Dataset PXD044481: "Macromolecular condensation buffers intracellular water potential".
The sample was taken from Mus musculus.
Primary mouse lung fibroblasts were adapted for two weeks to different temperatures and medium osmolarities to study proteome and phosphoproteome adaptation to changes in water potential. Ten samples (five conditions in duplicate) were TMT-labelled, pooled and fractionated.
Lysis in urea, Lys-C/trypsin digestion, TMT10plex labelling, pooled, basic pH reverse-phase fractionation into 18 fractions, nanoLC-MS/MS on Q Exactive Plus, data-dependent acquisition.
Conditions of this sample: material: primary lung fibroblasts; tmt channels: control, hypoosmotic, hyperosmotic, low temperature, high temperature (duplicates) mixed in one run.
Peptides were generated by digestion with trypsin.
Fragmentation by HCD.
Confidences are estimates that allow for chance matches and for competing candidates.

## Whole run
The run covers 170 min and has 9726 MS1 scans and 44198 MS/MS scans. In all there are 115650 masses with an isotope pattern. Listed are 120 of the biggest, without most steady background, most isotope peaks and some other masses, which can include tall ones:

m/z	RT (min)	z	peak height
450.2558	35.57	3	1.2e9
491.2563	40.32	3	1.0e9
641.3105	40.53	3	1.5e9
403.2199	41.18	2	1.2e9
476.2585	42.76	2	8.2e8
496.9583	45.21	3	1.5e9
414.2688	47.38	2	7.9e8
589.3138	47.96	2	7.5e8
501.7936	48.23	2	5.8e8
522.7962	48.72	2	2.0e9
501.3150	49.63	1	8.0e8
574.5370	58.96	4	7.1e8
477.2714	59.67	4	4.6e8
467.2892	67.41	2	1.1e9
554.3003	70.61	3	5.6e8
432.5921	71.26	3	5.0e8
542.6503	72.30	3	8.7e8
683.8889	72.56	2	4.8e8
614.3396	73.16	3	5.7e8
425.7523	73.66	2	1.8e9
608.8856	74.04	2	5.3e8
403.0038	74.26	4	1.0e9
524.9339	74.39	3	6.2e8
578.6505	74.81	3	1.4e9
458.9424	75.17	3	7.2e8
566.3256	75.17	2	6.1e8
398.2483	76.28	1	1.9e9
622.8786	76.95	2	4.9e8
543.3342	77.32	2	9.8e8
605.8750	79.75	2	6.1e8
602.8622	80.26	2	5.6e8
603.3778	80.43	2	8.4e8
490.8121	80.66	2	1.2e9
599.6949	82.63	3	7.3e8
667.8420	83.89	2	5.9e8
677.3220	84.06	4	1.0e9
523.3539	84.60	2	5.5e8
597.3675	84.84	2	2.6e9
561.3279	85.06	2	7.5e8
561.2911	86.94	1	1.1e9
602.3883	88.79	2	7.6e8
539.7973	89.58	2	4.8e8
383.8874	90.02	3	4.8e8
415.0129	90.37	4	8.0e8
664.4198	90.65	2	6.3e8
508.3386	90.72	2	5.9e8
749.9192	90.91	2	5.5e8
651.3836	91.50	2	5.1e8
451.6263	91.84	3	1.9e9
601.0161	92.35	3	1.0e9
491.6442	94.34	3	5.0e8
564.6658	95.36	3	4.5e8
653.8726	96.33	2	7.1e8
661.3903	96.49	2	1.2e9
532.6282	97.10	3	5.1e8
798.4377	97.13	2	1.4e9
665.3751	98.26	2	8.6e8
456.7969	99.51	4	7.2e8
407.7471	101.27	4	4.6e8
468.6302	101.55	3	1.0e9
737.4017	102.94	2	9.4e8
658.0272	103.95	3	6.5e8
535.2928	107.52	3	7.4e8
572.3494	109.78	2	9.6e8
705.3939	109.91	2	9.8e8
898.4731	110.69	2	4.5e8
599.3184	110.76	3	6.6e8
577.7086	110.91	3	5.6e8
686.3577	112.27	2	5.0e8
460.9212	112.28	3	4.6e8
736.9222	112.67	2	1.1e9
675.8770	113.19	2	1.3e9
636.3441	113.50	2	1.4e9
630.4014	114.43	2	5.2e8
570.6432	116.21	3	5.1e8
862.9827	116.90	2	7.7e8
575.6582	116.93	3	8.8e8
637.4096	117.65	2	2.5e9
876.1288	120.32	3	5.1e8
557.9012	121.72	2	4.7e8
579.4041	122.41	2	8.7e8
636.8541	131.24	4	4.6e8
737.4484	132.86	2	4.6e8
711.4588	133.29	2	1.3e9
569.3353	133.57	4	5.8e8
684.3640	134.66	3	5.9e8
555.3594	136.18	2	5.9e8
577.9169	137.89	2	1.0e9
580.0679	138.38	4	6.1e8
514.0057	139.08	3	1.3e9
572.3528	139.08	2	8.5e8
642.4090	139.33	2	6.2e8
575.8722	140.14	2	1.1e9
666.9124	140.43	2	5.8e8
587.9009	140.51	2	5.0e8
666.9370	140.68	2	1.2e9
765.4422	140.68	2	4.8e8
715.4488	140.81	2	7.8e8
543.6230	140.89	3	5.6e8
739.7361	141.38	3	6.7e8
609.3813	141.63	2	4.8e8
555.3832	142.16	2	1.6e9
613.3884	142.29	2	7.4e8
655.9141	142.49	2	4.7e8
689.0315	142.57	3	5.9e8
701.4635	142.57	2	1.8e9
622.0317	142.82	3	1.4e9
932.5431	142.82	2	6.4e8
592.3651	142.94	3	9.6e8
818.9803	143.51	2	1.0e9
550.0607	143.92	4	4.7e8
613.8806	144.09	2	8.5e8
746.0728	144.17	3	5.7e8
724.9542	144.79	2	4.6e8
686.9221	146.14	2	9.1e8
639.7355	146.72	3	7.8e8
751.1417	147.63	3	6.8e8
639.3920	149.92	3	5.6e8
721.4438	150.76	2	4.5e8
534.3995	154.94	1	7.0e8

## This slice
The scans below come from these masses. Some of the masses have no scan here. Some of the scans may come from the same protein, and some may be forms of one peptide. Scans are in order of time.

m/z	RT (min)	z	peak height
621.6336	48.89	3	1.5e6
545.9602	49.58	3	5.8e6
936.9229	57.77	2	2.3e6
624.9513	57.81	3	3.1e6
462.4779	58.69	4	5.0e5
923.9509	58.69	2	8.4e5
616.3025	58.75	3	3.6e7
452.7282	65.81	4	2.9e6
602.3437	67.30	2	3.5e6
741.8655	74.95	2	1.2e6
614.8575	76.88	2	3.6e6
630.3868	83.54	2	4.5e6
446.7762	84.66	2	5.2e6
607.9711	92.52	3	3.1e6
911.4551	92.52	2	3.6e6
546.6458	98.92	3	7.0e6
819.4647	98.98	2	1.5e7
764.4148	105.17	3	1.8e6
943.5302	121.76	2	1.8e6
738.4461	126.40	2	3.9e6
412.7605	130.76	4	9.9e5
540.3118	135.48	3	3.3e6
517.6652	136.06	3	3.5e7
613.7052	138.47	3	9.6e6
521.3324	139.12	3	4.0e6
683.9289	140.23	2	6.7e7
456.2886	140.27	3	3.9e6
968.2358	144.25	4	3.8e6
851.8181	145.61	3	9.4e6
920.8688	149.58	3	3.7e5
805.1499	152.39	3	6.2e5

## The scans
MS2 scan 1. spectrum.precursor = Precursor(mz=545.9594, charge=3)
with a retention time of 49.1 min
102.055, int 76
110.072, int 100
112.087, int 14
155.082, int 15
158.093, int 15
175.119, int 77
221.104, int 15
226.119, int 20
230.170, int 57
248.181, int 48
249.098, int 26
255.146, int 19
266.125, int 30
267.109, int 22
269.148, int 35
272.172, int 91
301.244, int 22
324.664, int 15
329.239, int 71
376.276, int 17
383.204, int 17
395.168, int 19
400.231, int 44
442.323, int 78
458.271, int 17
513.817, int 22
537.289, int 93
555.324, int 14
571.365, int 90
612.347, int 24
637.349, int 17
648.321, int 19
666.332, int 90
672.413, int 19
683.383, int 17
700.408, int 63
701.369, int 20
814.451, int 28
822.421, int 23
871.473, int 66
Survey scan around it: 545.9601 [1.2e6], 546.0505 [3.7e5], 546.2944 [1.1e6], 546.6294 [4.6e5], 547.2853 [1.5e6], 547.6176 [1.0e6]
Fragment assignments:
m/z 110.07: Imm-H
m/z 537.29: y(4)
m/z 272.17: y(2)
m/z 666.33: y(5)
m/z 571.37: b(3)
m/z 442.32: b(2)
m/z 175.12: y(1)
m/z 102.06: Imm-E
m/z 329.24: b(1)
m/z 871.47: b(6)
m/z 700.41: b(4)
m/z 230.17: cleaved tag
m/z 400.23: y(3)
m/z 269.15: y(4)++
m/z 266.13: HQ internal
m/z 814.45: b(5)
m/z 249.10: EH-H2O internal
m/z 822.42: y(7)
m/z 301.24: a(1)
m/z 267.11: EH internal
m/z 226.12: QP internal
m/z 255.15: y(2)-NH3
m/z 395.17: EHQ internal
m/z 648.32: y(5)-H2O
m/z 672.41: a(4)
m/z 383.20: y(6)++
m/z 324.66: y(5)-H2O++
m/z 158.09: y(1)-NH3
m/z 112.09: Imm-R-NH3
Rank 1: [TMT6plex]-VLEENGVEHQPR
Confidence: confident
Alternatives: none
Source protein: Oxysterol-binding protein-related protein 3 (Osbpl3, Q9DBS9)

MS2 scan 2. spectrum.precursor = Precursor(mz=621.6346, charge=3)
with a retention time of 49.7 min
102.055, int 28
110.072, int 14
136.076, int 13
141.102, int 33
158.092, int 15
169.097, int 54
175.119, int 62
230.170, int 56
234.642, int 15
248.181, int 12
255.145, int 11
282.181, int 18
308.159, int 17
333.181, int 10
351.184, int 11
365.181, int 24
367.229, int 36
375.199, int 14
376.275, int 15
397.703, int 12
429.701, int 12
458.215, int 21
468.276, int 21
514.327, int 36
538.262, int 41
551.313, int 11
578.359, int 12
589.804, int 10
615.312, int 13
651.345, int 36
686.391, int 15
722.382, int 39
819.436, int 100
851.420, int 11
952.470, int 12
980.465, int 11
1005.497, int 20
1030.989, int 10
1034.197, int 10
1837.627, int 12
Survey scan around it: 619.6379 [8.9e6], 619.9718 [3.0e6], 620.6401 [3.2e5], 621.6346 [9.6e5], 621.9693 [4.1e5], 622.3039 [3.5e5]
Fragment assignments:
m/z 819.44: y(7)
m/z 175.12: y(1)
m/z 230.17: cleaved tag
m/z 169.10: PA internal
m/z 538.26: y(4)
m/z 722.38: y(6)
m/z 367.23: b(1)
m/z 651.35: y(5)
m/z 141.10: PA-CO internal
m/z 102.06: Imm-E
m/z 365.18: b(4)++
m/z 468.28: b(2)
m/z 458.22: b(6)++
m/z 1005.50: y(9)
m/z 282.18: PAI internal
m/z 308.16: b(3)++
m/z 158.09: y(1)-NH3
m/z 234.64: b(2)++
m/z 110.07: Imm-H
m/z 375.20: y(3)
m/z 136.08: Imm-Y
m/z 615.31: b(3)
m/z 429.70: b(5)++
m/z 851.42: b(6)-CH4SO
m/z 980.47: b(7)-CH4SO
m/z 551.31: b(3)-CH4SO
Rank 1: [TMT6plex]-HTM[Oxidation]NEGEPAIYAER
Confidence: confident
Alternatives: none
Source protein: Testin (Tes, Q921W7)

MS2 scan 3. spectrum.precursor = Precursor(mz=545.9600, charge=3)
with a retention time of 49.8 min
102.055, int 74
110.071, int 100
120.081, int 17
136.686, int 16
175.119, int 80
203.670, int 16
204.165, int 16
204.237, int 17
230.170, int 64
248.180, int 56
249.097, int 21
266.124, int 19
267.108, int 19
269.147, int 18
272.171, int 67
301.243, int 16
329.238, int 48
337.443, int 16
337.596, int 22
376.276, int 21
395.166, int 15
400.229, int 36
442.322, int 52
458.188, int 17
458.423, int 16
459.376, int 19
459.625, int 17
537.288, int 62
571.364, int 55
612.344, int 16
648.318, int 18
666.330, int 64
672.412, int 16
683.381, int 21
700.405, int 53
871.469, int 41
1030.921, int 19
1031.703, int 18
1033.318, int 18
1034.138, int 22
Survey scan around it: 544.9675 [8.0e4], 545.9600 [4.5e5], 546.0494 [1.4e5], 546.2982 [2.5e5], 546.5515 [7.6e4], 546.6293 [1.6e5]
The same precursor as scan 1. Shared peaks include scan 1's b(4), b(6), y(1), y(2), y(3), y(4), y(4)++ and y(5).
Fragment assignments:
m/z 110.07: Imm-H
m/z 175.12: y(1)
m/z 102.06: Imm-E
m/z 272.17: y(2)
m/z 230.17: cleaved tag
m/z 666.33: y(5)
m/z 537.29: y(4)
m/z 571.36: b(3)
m/z 700.41: b(4)
m/z 442.32: b(2)
m/z 329.24: b(1)
m/z 871.47: b(6)
m/z 400.23: y(3)
m/z 249.10: EH-H2O internal
m/z 266.12: HQ internal
m/z 267.11: EH internal
m/z 648.32: y(5)-H2O
m/z 269.15: y(4)++
m/z 301.24: a(1)
m/z 672.41: a(4)
m/z 395.17: EHQ internal
Rank 1: [TMT6plex]-VLEENGVEHQPR
Confidence: confident
Alternatives: none
Source protein: Oxysterol-binding protein-related protein 3 (Osbpl3, Q9DBS9)

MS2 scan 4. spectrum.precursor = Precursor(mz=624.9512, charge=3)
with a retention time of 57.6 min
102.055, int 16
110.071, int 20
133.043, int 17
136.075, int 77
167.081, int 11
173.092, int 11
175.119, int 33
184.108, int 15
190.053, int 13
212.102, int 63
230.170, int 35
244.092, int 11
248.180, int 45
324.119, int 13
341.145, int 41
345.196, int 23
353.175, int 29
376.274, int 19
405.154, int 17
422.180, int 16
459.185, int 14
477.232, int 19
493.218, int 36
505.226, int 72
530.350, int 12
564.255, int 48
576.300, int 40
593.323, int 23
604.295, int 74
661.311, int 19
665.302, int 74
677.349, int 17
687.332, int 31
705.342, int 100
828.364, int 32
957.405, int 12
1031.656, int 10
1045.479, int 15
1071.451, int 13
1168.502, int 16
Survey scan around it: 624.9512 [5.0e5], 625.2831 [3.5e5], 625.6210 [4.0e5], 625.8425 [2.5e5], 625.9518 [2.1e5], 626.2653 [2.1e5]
Fragment assignments:
m/z 705.34: b(4)
m/z 136.08: Imm-Y
m/z 604.30: b(3)
m/z 665.30: y(6)
m/z 505.23: b(2)
m/z 212.10: PN internal
m/z 564.26: y(5)
m/z 341.15: PNE internal
m/z 576.30: a(3)
m/z 493.22: y(4)
m/z 230.17: cleaved tag
m/z 175.12: y(1)
m/z 828.36: y(7)
m/z 687.33: b(4)-H2O
m/z 345.20: b(1)
m/z 477.23: a(2)
m/z 677.35: a(4)
m/z 133.04: Imm-C(cam)
m/z 405.15: y(3)-NH3
m/z 1168.50: y(10)
m/z 102.06: Imm-E
m/z 422.18: y(3)
m/z 1045.48: b(7)
m/z 184.11: PN-CO internal
m/z 1071.45: y(9)
m/z 957.41: y(8)
m/z 173.09: TA internal
m/z 244.09: NE internal
Rank 1: [TMT6plex]-DC[Carbamidomethyl]VTPNEYTAAC[Carbamidomethyl]SR
Confidence: confident
Alternatives: none
Source protein: Vacuolar protein sorting-associated protein 28 homolog (Vps28, Q9D1C8)

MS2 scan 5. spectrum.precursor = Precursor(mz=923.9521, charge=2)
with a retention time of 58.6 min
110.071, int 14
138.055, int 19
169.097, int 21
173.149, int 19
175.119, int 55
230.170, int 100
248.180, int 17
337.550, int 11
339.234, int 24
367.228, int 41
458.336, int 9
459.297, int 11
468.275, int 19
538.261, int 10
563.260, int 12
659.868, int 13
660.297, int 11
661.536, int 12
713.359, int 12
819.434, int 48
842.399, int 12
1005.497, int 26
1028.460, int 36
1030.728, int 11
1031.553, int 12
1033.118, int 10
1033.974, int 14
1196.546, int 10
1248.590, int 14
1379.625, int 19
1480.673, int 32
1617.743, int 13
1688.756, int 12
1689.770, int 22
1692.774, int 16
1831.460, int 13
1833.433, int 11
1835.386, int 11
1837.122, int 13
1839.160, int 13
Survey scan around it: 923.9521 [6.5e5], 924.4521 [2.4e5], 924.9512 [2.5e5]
Against scan 2, the neutral mass is about 15.99 Da lighter. Recurring here: scan 2's b(1), b(2), y(1), y(4), y(7) and y(9).
Fragment assignments:
m/z 230.17: cleaved tag
m/z 175.12: y(1)
m/z 819.43: y(7)
m/z 367.23: b(1)
m/z 1028.46: b(7)
m/z 1480.67: y(13)
m/z 1005.50: y(9)
m/z 339.23: a(1)
m/z 169.10: PA internal
m/z 1379.63: y(12)
m/z 468.28: b(2)
m/z 1248.59: y(11)
m/z 110.07: Imm-H
m/z 842.40: b(5)
m/z 713.36: b(4)
m/z 563.26: b(8)++
m/z 1196.55: b(9)
m/z 538.26: y(4)
Rank 1: [TMT6plex]-HTMNEGEPAIYAER
Confidence: confident
Alternatives: none
Source protein: Testin (Tes, Q921W7)

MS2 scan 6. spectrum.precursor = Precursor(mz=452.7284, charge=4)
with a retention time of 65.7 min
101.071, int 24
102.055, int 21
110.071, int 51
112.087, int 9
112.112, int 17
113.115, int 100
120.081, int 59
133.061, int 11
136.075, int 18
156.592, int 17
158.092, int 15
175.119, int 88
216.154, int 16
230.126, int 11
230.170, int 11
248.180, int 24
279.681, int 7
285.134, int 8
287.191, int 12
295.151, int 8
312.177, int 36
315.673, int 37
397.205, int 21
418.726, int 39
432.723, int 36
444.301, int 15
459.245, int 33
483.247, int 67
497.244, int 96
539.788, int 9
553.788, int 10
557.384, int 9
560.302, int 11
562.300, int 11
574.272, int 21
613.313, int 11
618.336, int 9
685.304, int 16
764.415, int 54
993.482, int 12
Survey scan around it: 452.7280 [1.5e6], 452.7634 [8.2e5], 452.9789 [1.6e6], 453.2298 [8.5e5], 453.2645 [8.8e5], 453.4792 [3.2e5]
Fragment assignments:
m/z 497.24: b(6)++
m/z 175.12: y(1)
m/z 120.08: Imm-F
m/z 110.07: Imm-H
m/z 315.67: b(3)++
m/z 312.18: y(2)
m/z 432.72: b(5)++
m/z 459.25: y(3)
m/z 101.07: Imm-Q
m/z 102.06: Imm-E
m/z 397.21: b(4)++
m/z 574.27: y(4)
m/z 136.08: Imm-Y
m/z 156.59: y(2)++
m/z 685.30: y(5)-NH3
m/z 158.09: y(1)-NH3
m/z 993.48: b(6)
m/z 230.17: cleaved tag
m/z 613.31: b(3)-NH3
m/z 230.13: y(3)++
m/z 553.79: b(7)++
m/z 112.09: Imm-R-NH3
m/z 295.15: y(2)-NH3
m/z 285.13: FH internal
Rank 1: [TMT6plex]-ERDYAEIQDFHR
Confidence: confident
Alternatives: none
Source protein: Partitioning defective 3 homolog (Pard3, Q99NH2)

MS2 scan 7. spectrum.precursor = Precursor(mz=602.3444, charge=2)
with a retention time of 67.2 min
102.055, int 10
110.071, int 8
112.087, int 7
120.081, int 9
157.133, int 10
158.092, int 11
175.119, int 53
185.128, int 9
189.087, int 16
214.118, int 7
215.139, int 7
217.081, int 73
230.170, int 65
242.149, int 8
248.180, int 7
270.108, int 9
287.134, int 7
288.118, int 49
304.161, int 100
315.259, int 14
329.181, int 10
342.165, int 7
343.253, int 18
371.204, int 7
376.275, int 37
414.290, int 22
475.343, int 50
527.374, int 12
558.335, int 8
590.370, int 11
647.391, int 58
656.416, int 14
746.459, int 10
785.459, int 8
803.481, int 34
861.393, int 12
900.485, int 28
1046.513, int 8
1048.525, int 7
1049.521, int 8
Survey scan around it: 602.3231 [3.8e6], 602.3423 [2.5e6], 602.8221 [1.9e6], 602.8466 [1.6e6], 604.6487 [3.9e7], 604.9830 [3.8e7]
Fragment assignments:
m/z 217.08: b(2)
m/z 230.17: cleaved tag
m/z 647.39: y(4)
m/z 475.34: y(2)
m/z 288.12: b(3)
m/z 376.28: y(1)
m/z 803.48: y(6)
m/z 189.09: a(2)
m/z 590.37: y(3)
m/z 746.46: y(5)
m/z 157.13: AL-CO internal
m/z 102.06: Imm-E
m/z 185.13: AL internal
m/z 270.11: b(3)-H2O
m/z 242.15: ALG internal
m/z 214.12: GVG internal
Rank 1: SEALGVGDVK[TMT6plex]
Confidence: confident
Alternatives: none
Source protein: Testin (Tes, Q921W7)

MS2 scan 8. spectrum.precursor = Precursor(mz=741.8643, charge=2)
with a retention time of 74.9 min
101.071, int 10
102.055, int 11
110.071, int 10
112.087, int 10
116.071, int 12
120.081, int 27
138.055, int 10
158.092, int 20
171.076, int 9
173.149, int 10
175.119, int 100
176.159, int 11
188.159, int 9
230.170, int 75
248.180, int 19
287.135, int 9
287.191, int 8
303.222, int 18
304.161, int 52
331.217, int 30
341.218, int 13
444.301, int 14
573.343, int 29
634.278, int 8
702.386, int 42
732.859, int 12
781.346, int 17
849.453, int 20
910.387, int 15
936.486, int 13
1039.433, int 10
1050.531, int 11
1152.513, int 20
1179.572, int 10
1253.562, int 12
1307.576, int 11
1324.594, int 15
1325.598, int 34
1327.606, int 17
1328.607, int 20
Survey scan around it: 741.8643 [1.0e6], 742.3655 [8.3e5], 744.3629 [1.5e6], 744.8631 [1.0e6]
Fragment assignments:
m/z 175.12: y(1)
m/z 230.17: cleaved tag
m/z 304.16: y(2)
m/z 702.39: b(4)
m/z 331.22: b(1)
m/z 573.34: b(3)
m/z 120.08: Imm-F
m/z 1152.51: y(9)
m/z 158.09: y(1)-NH3
m/z 849.45: b(5)
m/z 303.22: a(1)
m/z 781.35: y(6)
m/z 910.39: y(7)
m/z 444.30: b(2)
m/z 936.49: b(6)
m/z 732.86: precursor-H2O++
m/z 102.06: Imm-E
m/z 1050.53: b(7)
m/z 112.09: Imm-R-NH3
m/z 1039.43: y(8)
m/z 1179.57: b(8)
m/z 287.14: y(2)-NH3
m/z 634.28: y(5)
Rank 1: [TMT6plex]-TLEEFSNEER
Confidence: confident
Alternatives: none
Source protein: HECT-type E3 ubiquitin transferase (Herc1, E9PZP8)

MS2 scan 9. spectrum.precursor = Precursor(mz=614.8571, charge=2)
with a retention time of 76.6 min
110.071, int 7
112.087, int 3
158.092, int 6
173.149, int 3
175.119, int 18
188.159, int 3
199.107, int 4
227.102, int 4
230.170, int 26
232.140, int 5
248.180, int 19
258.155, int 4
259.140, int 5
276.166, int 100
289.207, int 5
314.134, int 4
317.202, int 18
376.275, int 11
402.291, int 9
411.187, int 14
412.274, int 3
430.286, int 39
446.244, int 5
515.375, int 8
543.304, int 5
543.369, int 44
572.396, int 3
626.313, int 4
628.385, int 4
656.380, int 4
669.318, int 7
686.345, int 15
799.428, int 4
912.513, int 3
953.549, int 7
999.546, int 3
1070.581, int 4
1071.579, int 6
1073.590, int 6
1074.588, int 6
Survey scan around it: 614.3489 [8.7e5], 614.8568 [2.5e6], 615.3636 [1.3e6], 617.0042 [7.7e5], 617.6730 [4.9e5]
Fragment assignments:
m/z 276.17: y(2)
m/z 543.37: b(3)
m/z 430.29: b(2)
m/z 230.17: cleaved tag
m/z 317.20: b(1)
m/z 175.12: y(1)
m/z 686.35: y(6)
m/z 411.19: PPTD internal
m/z 402.29: a(2)
m/z 515.38: a(3)
m/z 953.55: b(7)
m/z 669.32: y(6)-NH3
m/z 158.09: y(1)-NH3
m/z 259.14: y(2)-NH3
m/z 289.21: a(1)
m/z 314.13: PTD internal
m/z 799.43: y(7)
m/z 199.11: PT internal
m/z 258.16: y(2)-H2O
m/z 412.27: b(2)-H2O
m/z 112.09: Imm-R-NH3
m/z 912.51: y(8)
Rank 1: [TMT6plex]-SLLPPTDTR
Confidence: confident
Alternatives: none
Source protein: Oxysterol-binding protein-related protein 3 (Osbpl3, Q9DBS9)

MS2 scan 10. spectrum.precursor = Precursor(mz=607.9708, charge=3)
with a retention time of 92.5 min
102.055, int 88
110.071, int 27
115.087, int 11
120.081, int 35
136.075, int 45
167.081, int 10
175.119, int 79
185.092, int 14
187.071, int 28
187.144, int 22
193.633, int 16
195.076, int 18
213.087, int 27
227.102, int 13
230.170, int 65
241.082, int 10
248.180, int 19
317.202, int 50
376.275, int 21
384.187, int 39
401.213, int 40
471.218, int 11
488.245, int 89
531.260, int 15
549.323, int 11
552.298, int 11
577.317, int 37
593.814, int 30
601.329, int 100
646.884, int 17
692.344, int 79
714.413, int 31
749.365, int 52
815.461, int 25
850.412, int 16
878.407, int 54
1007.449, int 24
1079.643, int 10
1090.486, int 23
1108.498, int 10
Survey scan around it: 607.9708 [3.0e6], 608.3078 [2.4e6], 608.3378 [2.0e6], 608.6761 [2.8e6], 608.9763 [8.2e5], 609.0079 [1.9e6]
Fragment assignments:
m/z 601.33: y(5)
m/z 488.25: y(4)
m/z 102.06: Imm-E
m/z 175.12: y(1)
m/z 692.34: b(4)
m/z 230.17: cleaved tag
m/z 878.41: b(6)
m/z 749.37: b(5)
m/z 317.20: b(1)
m/z 136.08: Imm-Y
m/z 401.21: y(3)
m/z 384.19: y(3)-NH3
m/z 577.32: b(3)
m/z 714.41: y(6)
m/z 187.07: GE internal
m/z 815.46: y(7)
m/z 1007.45: b(7)
m/z 1090.49: b(8)-H2O
m/z 850.41: a(6)
m/z 185.09: SP internal
m/z 227.10: PE internal
m/z 471.22: y(4)-NH3
m/z 549.32: a(3)
m/z 1108.50: b(8)
m/z 167.08: SP-H2O internal
Rank 1: [TMT6plex]-SPYDGEETLLSPER
Confidence: confident
Alternatives: none
Source protein: Queuine tRNA-ribosyltransferase catalytic subunit 1 (Qtrt1, Q9JMA2)

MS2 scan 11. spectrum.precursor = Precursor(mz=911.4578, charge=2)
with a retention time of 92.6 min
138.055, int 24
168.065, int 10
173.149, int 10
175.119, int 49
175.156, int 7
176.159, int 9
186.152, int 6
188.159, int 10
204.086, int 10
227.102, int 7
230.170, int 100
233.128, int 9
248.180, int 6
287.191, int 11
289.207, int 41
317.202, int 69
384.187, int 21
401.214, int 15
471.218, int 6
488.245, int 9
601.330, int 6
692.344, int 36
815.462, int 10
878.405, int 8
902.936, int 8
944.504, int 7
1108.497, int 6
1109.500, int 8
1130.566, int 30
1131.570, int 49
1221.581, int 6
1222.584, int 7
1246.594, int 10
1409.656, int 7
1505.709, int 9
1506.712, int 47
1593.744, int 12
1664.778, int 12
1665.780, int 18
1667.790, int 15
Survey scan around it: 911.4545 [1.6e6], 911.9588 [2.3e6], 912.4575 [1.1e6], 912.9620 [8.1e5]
Same neutral mass as scan 10, in a different charge state and at about the same time. Recurring here: that scan's b(4), b(6), b(8), y(1), y(3), y(4), y(5) and y(7).
Fragment assignments:
m/z 230.17: cleaved tag
m/z 317.20: b(1)
m/z 175.12: y(1)
m/z 289.21: a(1)
m/z 692.34: b(4)
m/z 1130.57: y(10)
m/z 384.19: y(3)-NH3
m/z 401.21: y(3)
m/z 815.46: y(7)
m/z 1505.71: y(13)
m/z 488.25: y(4)
m/z 902.94: precursor-NH3++
m/z 1109.50: b(8) iso1
m/z 878.41: b(6)
m/z 1222.58: b(9) iso1
m/z 227.10: PE internal
m/z 944.50: y(8)
m/z 1221.58: b(9)
m/z 471.22: y(4)-NH3
m/z 1108.50: b(8)
m/z 601.33: y(5)
Rank 1: [TMT6plex]-SPYDGEETLLSPER
Confidence: confident
Alternatives: none
Source protein: Queuine tRNA-ribosyltransferase catalytic subunit 1 (Qtrt1, Q9JMA2)

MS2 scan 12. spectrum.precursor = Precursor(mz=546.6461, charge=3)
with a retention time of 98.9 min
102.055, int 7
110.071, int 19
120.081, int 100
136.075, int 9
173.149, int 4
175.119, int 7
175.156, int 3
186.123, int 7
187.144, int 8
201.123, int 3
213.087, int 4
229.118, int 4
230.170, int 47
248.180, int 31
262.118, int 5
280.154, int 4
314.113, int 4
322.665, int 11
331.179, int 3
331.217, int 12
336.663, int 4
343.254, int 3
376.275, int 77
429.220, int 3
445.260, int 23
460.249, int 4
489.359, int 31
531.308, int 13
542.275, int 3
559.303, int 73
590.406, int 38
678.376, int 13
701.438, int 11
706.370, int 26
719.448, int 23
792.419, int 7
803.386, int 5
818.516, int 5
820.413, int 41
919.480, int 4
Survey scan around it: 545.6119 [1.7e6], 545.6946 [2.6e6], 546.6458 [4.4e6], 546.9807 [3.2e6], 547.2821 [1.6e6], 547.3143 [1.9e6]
Fragment assignments:
m/z 120.08: Imm-F
m/z 376.28: y(1)
m/z 559.30: b(3)
m/z 230.17: cleaved tag
m/z 820.41: b(5)
m/z 590.41: y(3)
m/z 489.36: y(2)
m/z 706.37: b(4)
m/z 445.26: b(2)
m/z 719.45: y(4)
m/z 531.31: a(3)
m/z 678.38: a(4)
m/z 331.22: b(1)
m/z 701.44: y(4)-H2O
m/z 102.06: Imm-E
m/z 792.42: a(5)
m/z 262.12: NF internal
m/z 818.52: y(5)
m/z 803.39: b(5)-NH3
m/z 919.48: b(6)
m/z 229.12: VE internal
m/z 542.28: b(3)-NH3
m/z 201.12: VE-CO internal
Rank 1: [TMT6plex]-TNNFNVETLK[TMT6plex]
Confidence: confident
Alternatives: none
Source protein: Glycogen [starch] synthase, muscle (Gys1, Q9Z1E4) (or a close relative)

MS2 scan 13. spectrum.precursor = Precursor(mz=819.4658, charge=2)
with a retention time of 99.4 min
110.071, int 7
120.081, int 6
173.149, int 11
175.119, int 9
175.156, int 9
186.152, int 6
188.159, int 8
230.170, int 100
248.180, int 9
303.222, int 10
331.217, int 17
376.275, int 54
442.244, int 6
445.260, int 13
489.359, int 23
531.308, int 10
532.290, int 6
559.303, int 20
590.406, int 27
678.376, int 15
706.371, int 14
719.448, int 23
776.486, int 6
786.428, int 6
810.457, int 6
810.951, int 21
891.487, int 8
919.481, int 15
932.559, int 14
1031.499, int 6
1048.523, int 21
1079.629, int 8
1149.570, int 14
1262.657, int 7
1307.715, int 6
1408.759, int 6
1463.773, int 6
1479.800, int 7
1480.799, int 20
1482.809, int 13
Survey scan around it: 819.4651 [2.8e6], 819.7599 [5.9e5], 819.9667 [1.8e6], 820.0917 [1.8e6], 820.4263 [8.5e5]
Same neutral mass as scan 12, in a different charge state and at about the same time. Shared peaks include scan 12's b(2), b(3), b(4), b(6), y(1), y(2), y(3) and y(4).
Fragment assignments:
m/z 230.17: cleaved tag
m/z 376.28: y(1)
m/z 590.41: y(3)
m/z 719.45: y(4)
m/z 489.36: y(2)
m/z 1048.52: b(7)
m/z 810.95: precursor-NH3++
m/z 559.30: b(3)
m/z 331.22: b(1)
m/z 678.38: a(4)
m/z 919.48: b(6)
m/z 932.56: y(6)
m/z 1149.57: b(8)
m/z 706.37: b(4)
m/z 445.26: b(2)
m/z 531.31: a(3)
m/z 303.22: a(1)
m/z 1079.63: y(7)
m/z 891.49: a(6)
m/z 1262.66: b(9)
m/z 120.08: Imm-F
m/z 810.46: precursor-H2O++
m/z 1031.50: b(7)-NH3
m/z 1307.72: y(9)
Rank 1: [TMT6plex]-TNNFNVETLK[TMT6plex]
Confidence: confident
Alternatives: none
Source protein: Glycogen [starch] synthase, muscle (Gys1, Q9Z1E4) (or a close relative)

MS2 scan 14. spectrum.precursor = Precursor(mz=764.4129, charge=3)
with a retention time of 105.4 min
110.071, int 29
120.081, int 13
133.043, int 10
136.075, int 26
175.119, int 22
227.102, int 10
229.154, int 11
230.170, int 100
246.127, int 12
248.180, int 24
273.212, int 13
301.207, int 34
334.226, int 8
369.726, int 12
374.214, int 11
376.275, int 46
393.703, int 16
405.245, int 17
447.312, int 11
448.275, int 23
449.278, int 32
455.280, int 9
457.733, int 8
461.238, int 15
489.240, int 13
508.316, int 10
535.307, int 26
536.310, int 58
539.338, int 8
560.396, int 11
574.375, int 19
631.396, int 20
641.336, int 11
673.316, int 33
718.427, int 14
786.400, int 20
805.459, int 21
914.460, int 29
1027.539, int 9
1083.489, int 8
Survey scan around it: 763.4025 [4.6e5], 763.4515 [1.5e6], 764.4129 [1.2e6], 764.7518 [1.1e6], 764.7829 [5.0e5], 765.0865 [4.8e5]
Fragment assignments:
m/z 230.17: cleaved tag
m/z 376.28: y(1)
m/z 301.21: b(1)
m/z 673.32: b(4)
m/z 914.46: b(6)
m/z 805.46: y(6)
m/z 631.40: y(4)
m/z 786.40: b(5)
m/z 574.38: y(3)
m/z 461.24: b(2)
m/z 718.43: y(5)
m/z 273.21: a(1)
m/z 133.04: Imm-C(cam)
m/z 1027.54: b(7)
Rank 1: [TMT6plex]-AC[Carbamidomethyl]PDLQLSATSISSGPTK[TMT6plex]
Confidence: confident
Alternatives: none
Source protein: Pericentriolar material 1 protein (Pcm1, Q9R0L6)

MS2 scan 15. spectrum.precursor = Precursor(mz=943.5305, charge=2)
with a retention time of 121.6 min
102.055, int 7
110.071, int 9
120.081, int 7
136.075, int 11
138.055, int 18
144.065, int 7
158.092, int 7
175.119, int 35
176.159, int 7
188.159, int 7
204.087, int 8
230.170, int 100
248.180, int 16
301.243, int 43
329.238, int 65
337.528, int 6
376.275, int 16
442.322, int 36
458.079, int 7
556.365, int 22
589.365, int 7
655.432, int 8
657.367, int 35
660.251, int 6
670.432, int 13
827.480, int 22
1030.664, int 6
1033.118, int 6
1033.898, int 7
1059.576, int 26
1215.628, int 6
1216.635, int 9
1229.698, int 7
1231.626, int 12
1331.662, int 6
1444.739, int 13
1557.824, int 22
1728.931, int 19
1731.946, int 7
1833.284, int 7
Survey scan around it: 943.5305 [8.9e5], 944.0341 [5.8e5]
Fragment assignments:
m/z 230.17: cleaved tag
m/z 329.24: b(1)
m/z 301.24: a(1)
m/z 442.32: b(2)
m/z 175.12: y(1)
m/z 1059.58: y(10)
m/z 556.37: b(3)
m/z 1557.82: y(15)
m/z 827.48: b(6)
m/z 1444.74: y(14)
m/z 1231.63: y(12)
m/z 655.43: b(4)
m/z 589.37: y(5)
m/z 102.06: Imm-E
m/z 158.09: y(1)-NH3
Rank 1: [TMT6plex]-VLNVGDIGGNETVTLR
Confidence: probable
Alternatives: none
Source protein: Protein-glutamine gamma-glutamyltransferase K (Tgm1, Q9JLF6)

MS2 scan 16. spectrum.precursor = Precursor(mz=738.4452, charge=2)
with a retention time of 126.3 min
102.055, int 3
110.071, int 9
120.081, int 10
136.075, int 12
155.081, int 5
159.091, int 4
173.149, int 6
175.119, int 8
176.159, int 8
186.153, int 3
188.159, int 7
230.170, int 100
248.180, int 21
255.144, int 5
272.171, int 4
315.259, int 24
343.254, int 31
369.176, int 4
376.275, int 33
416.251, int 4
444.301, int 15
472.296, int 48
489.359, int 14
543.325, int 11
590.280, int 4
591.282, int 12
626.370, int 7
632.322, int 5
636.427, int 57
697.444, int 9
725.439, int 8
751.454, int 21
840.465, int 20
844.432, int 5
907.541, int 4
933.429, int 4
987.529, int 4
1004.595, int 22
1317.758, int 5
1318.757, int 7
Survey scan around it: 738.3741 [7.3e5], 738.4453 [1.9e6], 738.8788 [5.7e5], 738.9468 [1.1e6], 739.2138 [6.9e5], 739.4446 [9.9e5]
Fragment assignments:
m/z 230.17: cleaved tag
m/z 636.43: y(3)
m/z 472.30: b(2)
m/z 376.28: y(1)
m/z 343.25: b(1)
m/z 315.26: a(1)
m/z 1004.60: y(7)
m/z 751.45: y(4)
m/z 840.47: b(6)
m/z 444.30: a(2)
m/z 489.36: y(2)
m/z 120.08: Imm-F
m/z 697.44: a(5)
m/z 725.44: b(5)
m/z 626.37: b(4)
m/z 155.08: PG internal
m/z 987.53: b(7)
m/z 369.18: PGVN[Deamidated] internal
m/z 907.54: y(6)
m/z 102.06: Imm-E
Rank 1: [TMT6plex]-IEPGVN[Deamidated]FLK[TMT6plex]
Confidence: confident
Alternatives: none
Source protein: Vesicular integral-membrane protein VIP36 (Lman2, Q9DBH5)

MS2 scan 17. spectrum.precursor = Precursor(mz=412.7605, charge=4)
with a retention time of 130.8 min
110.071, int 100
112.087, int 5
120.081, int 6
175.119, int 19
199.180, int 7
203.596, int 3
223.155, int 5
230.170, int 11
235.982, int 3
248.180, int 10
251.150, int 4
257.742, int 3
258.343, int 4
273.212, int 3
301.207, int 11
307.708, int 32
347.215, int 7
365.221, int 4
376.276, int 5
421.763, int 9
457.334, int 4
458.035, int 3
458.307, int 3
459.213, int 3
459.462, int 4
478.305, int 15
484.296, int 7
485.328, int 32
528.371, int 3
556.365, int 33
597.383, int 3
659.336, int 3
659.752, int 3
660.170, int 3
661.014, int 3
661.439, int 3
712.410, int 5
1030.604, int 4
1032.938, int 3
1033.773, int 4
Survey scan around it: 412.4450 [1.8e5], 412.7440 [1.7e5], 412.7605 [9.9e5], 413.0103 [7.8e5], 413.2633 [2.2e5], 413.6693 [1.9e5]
Fragment assignments:
m/z 110.07: Imm-H
m/z 556.37: b(4)
m/z 485.33: b(3)
m/z 307.71: y(5)++
m/z 175.12: y(1)
m/z 478.31: y(8)++
m/z 301.21: b(1)
m/z 230.17: cleaved tag
m/z 421.76: y(7)++
m/z 484.30: y(4)-NH3
m/z 347.22: b(5)++
m/z 223.16: HL-CO internal
m/z 112.09: Imm-R-NH3
m/z 712.41: y(6)-NH3
m/z 251.15: HL internal
m/z 457.33: a(3)
m/z 365.22: y(6)++
m/z 528.37: a(4)
m/z 597.38: y(5)-NH3
m/z 273.21: a(1)
Rank 1: [TMT6plex]-ALAAHLLDLGLRR
Confidence: confident
Alternatives: none
Source protein: Dynein axonemal assembly factor 5 (Dnaaf5, B9EJR8)

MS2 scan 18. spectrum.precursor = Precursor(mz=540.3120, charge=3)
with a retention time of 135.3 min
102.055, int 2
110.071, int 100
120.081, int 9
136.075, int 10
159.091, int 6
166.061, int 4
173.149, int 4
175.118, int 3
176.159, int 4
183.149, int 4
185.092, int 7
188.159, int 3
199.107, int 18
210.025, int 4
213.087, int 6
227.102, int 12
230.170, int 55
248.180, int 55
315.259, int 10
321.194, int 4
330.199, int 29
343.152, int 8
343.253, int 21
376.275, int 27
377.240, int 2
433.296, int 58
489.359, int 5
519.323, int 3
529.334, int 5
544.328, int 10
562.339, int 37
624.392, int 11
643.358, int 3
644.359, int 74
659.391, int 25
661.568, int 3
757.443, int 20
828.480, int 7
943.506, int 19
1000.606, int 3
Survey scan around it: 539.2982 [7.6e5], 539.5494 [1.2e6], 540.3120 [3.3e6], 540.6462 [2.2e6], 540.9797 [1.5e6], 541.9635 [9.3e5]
Fragment assignments: nothing assigned
Rank 1: not identified

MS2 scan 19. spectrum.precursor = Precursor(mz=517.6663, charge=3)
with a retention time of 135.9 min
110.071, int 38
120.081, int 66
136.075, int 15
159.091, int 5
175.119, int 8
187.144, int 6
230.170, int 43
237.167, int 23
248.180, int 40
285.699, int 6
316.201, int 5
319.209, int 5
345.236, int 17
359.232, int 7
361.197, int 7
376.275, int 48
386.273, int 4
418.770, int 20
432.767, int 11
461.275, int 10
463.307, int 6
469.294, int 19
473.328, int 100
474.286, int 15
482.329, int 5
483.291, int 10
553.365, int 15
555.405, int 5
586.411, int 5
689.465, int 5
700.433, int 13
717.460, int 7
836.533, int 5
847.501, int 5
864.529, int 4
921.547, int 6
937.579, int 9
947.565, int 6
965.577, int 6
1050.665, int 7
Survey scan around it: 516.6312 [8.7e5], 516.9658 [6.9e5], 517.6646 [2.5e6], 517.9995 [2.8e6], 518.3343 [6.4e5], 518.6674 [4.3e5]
Fragment assignments:
m/z 473.33: y(2)
m/z 120.08: Imm-F
m/z 376.28: y(1)
m/z 230.17: cleaved tag
m/z 237.17: y(2)++
m/z 474.29: b(6)-H2O++
m/z 553.37: b(3)-NH3
m/z 700.43: b(4)-NH3
m/z 432.77: b(5)++
m/z 483.29: b(6)++
m/z 937.58: a(6)
m/z 359.23: b(4)++
m/z 717.46: b(4)
m/z 965.58: b(6)
m/z 285.70: b(3)++
m/z 947.57: b(6)-H2O
m/z 689.47: a(4)
m/z 482.33: b(2)-NH3
m/z 586.41: y(3)
m/z 836.53: a(5)
m/z 847.50: b(5)-NH3
m/z 386.27: b(1)
m/z 864.53: b(5)
Rank 1: [TMT6plex]-RIAFFTLPK[TMT6plex]
Confidence: confident
Alternatives: none
Source protein: Regulator of nonsense transcripts 1 (Upf1, Q9EPU0)

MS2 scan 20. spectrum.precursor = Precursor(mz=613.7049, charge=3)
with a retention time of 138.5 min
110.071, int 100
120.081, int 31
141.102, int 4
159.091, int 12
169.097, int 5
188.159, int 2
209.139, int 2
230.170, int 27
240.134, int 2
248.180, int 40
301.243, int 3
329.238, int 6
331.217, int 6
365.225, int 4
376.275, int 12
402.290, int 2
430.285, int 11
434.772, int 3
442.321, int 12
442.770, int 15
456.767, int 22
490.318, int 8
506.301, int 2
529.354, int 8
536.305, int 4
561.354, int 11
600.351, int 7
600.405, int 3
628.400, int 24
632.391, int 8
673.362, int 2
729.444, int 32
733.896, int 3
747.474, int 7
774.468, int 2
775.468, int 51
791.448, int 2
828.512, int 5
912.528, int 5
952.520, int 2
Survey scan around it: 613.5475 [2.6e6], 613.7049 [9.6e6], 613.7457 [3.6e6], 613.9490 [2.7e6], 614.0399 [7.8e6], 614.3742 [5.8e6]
Fragment assignments:
m/z 110.07: Imm-H
m/z 775.47: b(4)
m/z 729.44: y(5)
m/z 120.08: Imm-F
m/z 230.17: cleaved tag
m/z 628.40: b(3)
m/z 456.77: b(5)++
m/z 376.28: y(1)
m/z 442.32: b(2)
m/z 159.09: Imm-W
m/z 561.35: y(3)
m/z 632.39: y(4)
m/z 490.32: y(2)
m/z 747.47: a(4)
m/z 329.24: b(1)
m/z 828.51: y(6)
m/z 169.10: PA internal
m/z 912.53: b(5)
m/z 141.10: PA-CO internal
m/z 365.23: y(5)++
m/z 600.41: a(3)
m/z 301.24: a(1)
m/z 240.13: PAA internal
m/z 506.30: b(6)++
Rank 1: [TMT6plex]-VIWFHVVPAANK[TMT6plex]
Confidence: confident
Alternatives: none
Source protein: Partitioning defective 3 homolog (Pard3, Q99NH2)

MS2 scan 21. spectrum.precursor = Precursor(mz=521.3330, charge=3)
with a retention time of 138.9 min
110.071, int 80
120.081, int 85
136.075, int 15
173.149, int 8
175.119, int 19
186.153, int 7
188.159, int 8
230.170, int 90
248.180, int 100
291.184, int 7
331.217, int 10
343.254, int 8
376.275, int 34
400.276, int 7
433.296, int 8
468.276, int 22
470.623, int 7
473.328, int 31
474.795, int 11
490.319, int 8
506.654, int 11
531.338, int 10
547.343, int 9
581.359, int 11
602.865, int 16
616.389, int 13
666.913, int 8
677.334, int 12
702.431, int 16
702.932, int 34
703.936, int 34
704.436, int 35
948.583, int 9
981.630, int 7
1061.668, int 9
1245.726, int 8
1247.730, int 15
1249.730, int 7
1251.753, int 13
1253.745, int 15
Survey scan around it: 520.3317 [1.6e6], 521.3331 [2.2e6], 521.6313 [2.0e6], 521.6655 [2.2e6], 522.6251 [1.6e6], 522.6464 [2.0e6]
Fragment assignments:
m/z 230.17: cleaved tag
m/z 110.07: Imm-H
m/z 376.28: y(1)
m/z 581.36: b(3)
m/z 343.25: b(1)
m/z 981.63: y(6)
m/z 291.18: b(3)++
Rank 1: [TMT6plex]-LTHLIEHLK[TMT6plex]
Confidence: probable
Alternatives: none
Source protein: Pericentriolar material 1 protein (Pcm1, Q9R0L6)

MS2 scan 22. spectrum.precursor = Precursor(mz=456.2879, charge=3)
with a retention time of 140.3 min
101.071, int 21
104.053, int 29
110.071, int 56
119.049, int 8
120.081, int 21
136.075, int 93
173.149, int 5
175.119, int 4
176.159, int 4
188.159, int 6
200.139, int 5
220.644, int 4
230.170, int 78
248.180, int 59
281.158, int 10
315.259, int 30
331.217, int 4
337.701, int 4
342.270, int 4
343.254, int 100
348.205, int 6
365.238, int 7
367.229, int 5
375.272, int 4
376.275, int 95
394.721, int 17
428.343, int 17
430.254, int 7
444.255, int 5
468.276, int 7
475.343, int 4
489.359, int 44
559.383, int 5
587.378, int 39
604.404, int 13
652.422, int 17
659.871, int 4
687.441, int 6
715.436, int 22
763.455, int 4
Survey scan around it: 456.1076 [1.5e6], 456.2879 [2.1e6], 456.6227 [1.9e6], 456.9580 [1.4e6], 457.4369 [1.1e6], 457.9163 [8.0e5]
Fragment assignments:
m/z 343.25: b(1)
m/z 376.28: y(1)
m/z 136.08: Imm-Y
m/z 230.17: cleaved tag
m/z 489.36: y(2)
m/z 587.38: b(3)
m/z 315.26: a(1)
m/z 104.05: Imm-M
m/z 715.44: b(4)
m/z 101.07: Imm-Q
m/z 652.42: y(3)
m/z 428.34: a(2)
m/z 687.44: a(4)
m/z 559.38: a(3)
m/z 763.46: y(4)-NH3
Rank 1: [TMT6plex]-LIMQYLK[TMT6plex]
Confidence: confident
Alternatives: none
Source protein: WD40 repeat-containing protein SMU1 (Smu1, Q3UKJ7)

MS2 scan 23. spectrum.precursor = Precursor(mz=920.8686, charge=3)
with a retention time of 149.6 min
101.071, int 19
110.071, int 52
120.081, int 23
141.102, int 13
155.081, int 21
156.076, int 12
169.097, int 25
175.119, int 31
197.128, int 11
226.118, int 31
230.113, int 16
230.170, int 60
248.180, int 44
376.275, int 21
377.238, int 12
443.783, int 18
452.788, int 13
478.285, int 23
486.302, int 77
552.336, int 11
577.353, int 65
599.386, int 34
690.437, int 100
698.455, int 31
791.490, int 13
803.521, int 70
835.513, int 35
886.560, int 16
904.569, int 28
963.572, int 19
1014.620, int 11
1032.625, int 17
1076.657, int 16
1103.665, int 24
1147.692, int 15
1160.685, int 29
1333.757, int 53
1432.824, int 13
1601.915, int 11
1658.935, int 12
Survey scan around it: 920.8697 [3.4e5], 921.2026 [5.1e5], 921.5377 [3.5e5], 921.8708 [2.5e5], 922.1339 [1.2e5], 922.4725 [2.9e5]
Fragment assignments:
m/z 690.44: b(4)
m/z 486.30: y(4)
m/z 803.52: b(5)
m/z 577.35: b(3)
m/z 230.17: cleaved tag
m/z 1333.76: y(12)
m/z 110.07: Imm-H
m/z 835.51: y(7)
m/z 599.39: y(5)
m/z 175.12: y(1)
m/z 698.46: y(6)
m/z 226.12: AGP internal
m/z 1160.69: b(9)
m/z 904.57: b(6)
m/z 169.10: PA internal
m/z 1103.67: b(8)
m/z 478.29: b(2)
m/z 120.08: Imm-F
m/z 155.08: GP internal
m/z 101.07: Imm-Q
m/z 963.57: y(8)
m/z 1032.63: b(7)
m/z 230.11: TQ internal
m/z 1076.66: y(9)
m/z 886.56: b(6)-H2O
m/z 1147.69: y(10)
m/z 141.10: PA-CO internal
m/z 1432.82: y(13)
m/z 377.24: b(1)
m/z 1014.62: b(7)-H2O
Rank 1: [TMT6plex]-FTVLLTQAGPAVGEALQHVIPTLR
Confidence: confident
Alternatives: none
Source protein: Dynein axonemal assembly factor 5 (Dnaaf5, B9EJR8)

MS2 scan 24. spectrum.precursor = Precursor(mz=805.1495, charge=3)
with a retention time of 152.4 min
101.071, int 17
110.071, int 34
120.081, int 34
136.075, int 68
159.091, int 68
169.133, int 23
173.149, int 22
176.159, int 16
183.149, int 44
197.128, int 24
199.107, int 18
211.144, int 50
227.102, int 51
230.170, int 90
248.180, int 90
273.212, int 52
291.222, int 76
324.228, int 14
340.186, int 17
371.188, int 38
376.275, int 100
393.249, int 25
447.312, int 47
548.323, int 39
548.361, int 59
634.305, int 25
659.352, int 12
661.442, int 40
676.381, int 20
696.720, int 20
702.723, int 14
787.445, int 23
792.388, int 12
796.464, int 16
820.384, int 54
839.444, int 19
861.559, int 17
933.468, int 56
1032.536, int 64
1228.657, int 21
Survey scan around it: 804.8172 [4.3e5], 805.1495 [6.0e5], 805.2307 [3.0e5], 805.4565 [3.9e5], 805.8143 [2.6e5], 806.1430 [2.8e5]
Fragment assignments:
m/z 376.28: y(1)
m/z 230.17: cleaved tag
m/z 159.09: Imm-W
m/z 1032.54: b(7)
m/z 548.36: y(3)
m/z 933.47: b(6)
m/z 820.38: b(5)
m/z 447.31: y(2)
m/z 661.44: y(4)
m/z 634.31: b(4)
m/z 393.25: VPVP internal
m/z 1228.66: b(9)
m/z 861.56: y(6)
m/z 324.23: PLL internal
m/z 792.39: a(5)
Rank 1: [TMT6plex]-EGMSWIVPVPLLSLLTAK[TMT6plex] with an M+1 precursor
Confidence: confident
Alternatives: none
Source protein: HECT-type E3 ubiquitin transferase (Herc1, E9PZP8)

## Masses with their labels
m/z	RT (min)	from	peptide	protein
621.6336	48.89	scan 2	[TMT6plex]-HTM[Oxidation]NEGEPAIYAER	Tes
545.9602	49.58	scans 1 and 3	[TMT6plex]-VLEENGVEHQPR	Osbpl3
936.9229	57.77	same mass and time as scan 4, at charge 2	[TMT6plex]-DC[Carbamidomethyl]VTPNEYTAAC[Carbamidomethyl]SR	Vps28
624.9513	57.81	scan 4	[TMT6plex]-DC[Carbamidomethyl]VTPNEYTAAC[Carbamidomethyl]SR	Vps28
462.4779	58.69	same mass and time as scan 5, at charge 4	[TMT6plex]-HTMNEGEPAIYAER	Tes
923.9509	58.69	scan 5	[TMT6plex]-HTMNEGEPAIYAER	Tes
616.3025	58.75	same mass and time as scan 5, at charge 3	[TMT6plex]-HTMNEGEPAIYAER	Tes
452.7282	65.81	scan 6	[TMT6plex]-ERDYAEIQDFHR	Pard3
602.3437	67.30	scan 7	SEALGVGDVK[TMT6plex]	Tes
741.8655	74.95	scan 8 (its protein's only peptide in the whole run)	[TMT6plex]-TLEEFSNEER	Herc1 (rests on one peptide)
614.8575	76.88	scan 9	[TMT6plex]-SLLPPTDTR	Osbpl3
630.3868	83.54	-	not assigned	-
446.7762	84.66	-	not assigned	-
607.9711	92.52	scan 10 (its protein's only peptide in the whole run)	[TMT6plex]-SPYDGEETLLSPER	Qtrt1 (rests on one peptide)
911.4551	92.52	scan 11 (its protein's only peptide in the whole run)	[TMT6plex]-SPYDGEETLLSPER	Qtrt1 (rests on one peptide)
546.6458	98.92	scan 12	[TMT6plex]-TNNFNVETLK[TMT6plex]	Gys1 (or a close relative)
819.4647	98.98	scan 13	[TMT6plex]-TNNFNVETLK[TMT6plex]	Gys1 (or a close relative)
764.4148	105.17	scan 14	[TMT6plex]-AC[Carbamidomethyl]PDLQLSATSISSGPTK[TMT6plex]	Pcm1
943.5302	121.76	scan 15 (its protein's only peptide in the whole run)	[TMT6plex]-VLNVGDIGGNETVTLR	Tgm1 (rests on one peptide)
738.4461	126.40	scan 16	[TMT6plex]-IEPGVN[Deamidated]FLK[TMT6plex]	Lman2
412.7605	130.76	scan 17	[TMT6plex]-ALAAHLLDLGLRR	Dnaaf5
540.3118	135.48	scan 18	not assigned	-
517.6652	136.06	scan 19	[TMT6plex]-RIAFFTLPK[TMT6plex]	Upf1
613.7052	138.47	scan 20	[TMT6plex]-VIWFHVVPAANK[TMT6plex]	Pard3
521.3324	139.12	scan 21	[TMT6plex]-LTHLIEHLK[TMT6plex]	Pcm1
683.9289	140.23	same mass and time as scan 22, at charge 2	[TMT6plex]-LIMQYLK[TMT6plex]	Smu1
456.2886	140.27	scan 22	[TMT6plex]-LIMQYLK[TMT6plex]	Smu1
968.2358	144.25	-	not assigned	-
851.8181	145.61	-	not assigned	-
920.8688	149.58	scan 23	[TMT6plex]-FTVLLTQAGPAVGEALQHVIPTLR	Dnaaf5
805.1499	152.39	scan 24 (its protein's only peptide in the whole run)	[TMT6plex]-EGMSWIVPVPLLSLLTAK[TMT6plex] with an M+1 precursor	Herc1 (rests on one peptide)

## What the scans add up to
- Scans 1, 3 and 9: 2 peptides of Oxysterol-binding protein-related protein 3 (Osbpl3, Q9DBS9). These scans cover residues 769-777 and 810-821 of its 855 residues.
- Scans 2, 5 and 7: 2 peptides of Testin (Tes, Q921W7). These scans cover residues 184-193 and 239-252 of its 419 residues.
- Scans 6 and 20: 2 peptides of Partitioning defective 3 homolog (Pard3, Q99NH2). These scans cover residues 352-363 and 1073-1084 of its 1333 residues.
- Scans 8 and 24: 2 peptides of HECT-type E3 ubiquitin transferase (Herc1, E9PZP8). These scans cover residues 4702-4719 and 4758-4767 of its 4859 residues.
- Scans 14 and 21: 2 peptides of Pericentriolar material 1 protein (Pcm1, Q9R0L6). These scans cover residues 239-247 and 767-784 of its 2025 residues.
- Scans 17 and 23: 2 peptides of Dynein axonemal assembly factor 5 (Dnaaf5, B9EJR8). These scans cover residues 92-104 and 585-608 of its 853 residues.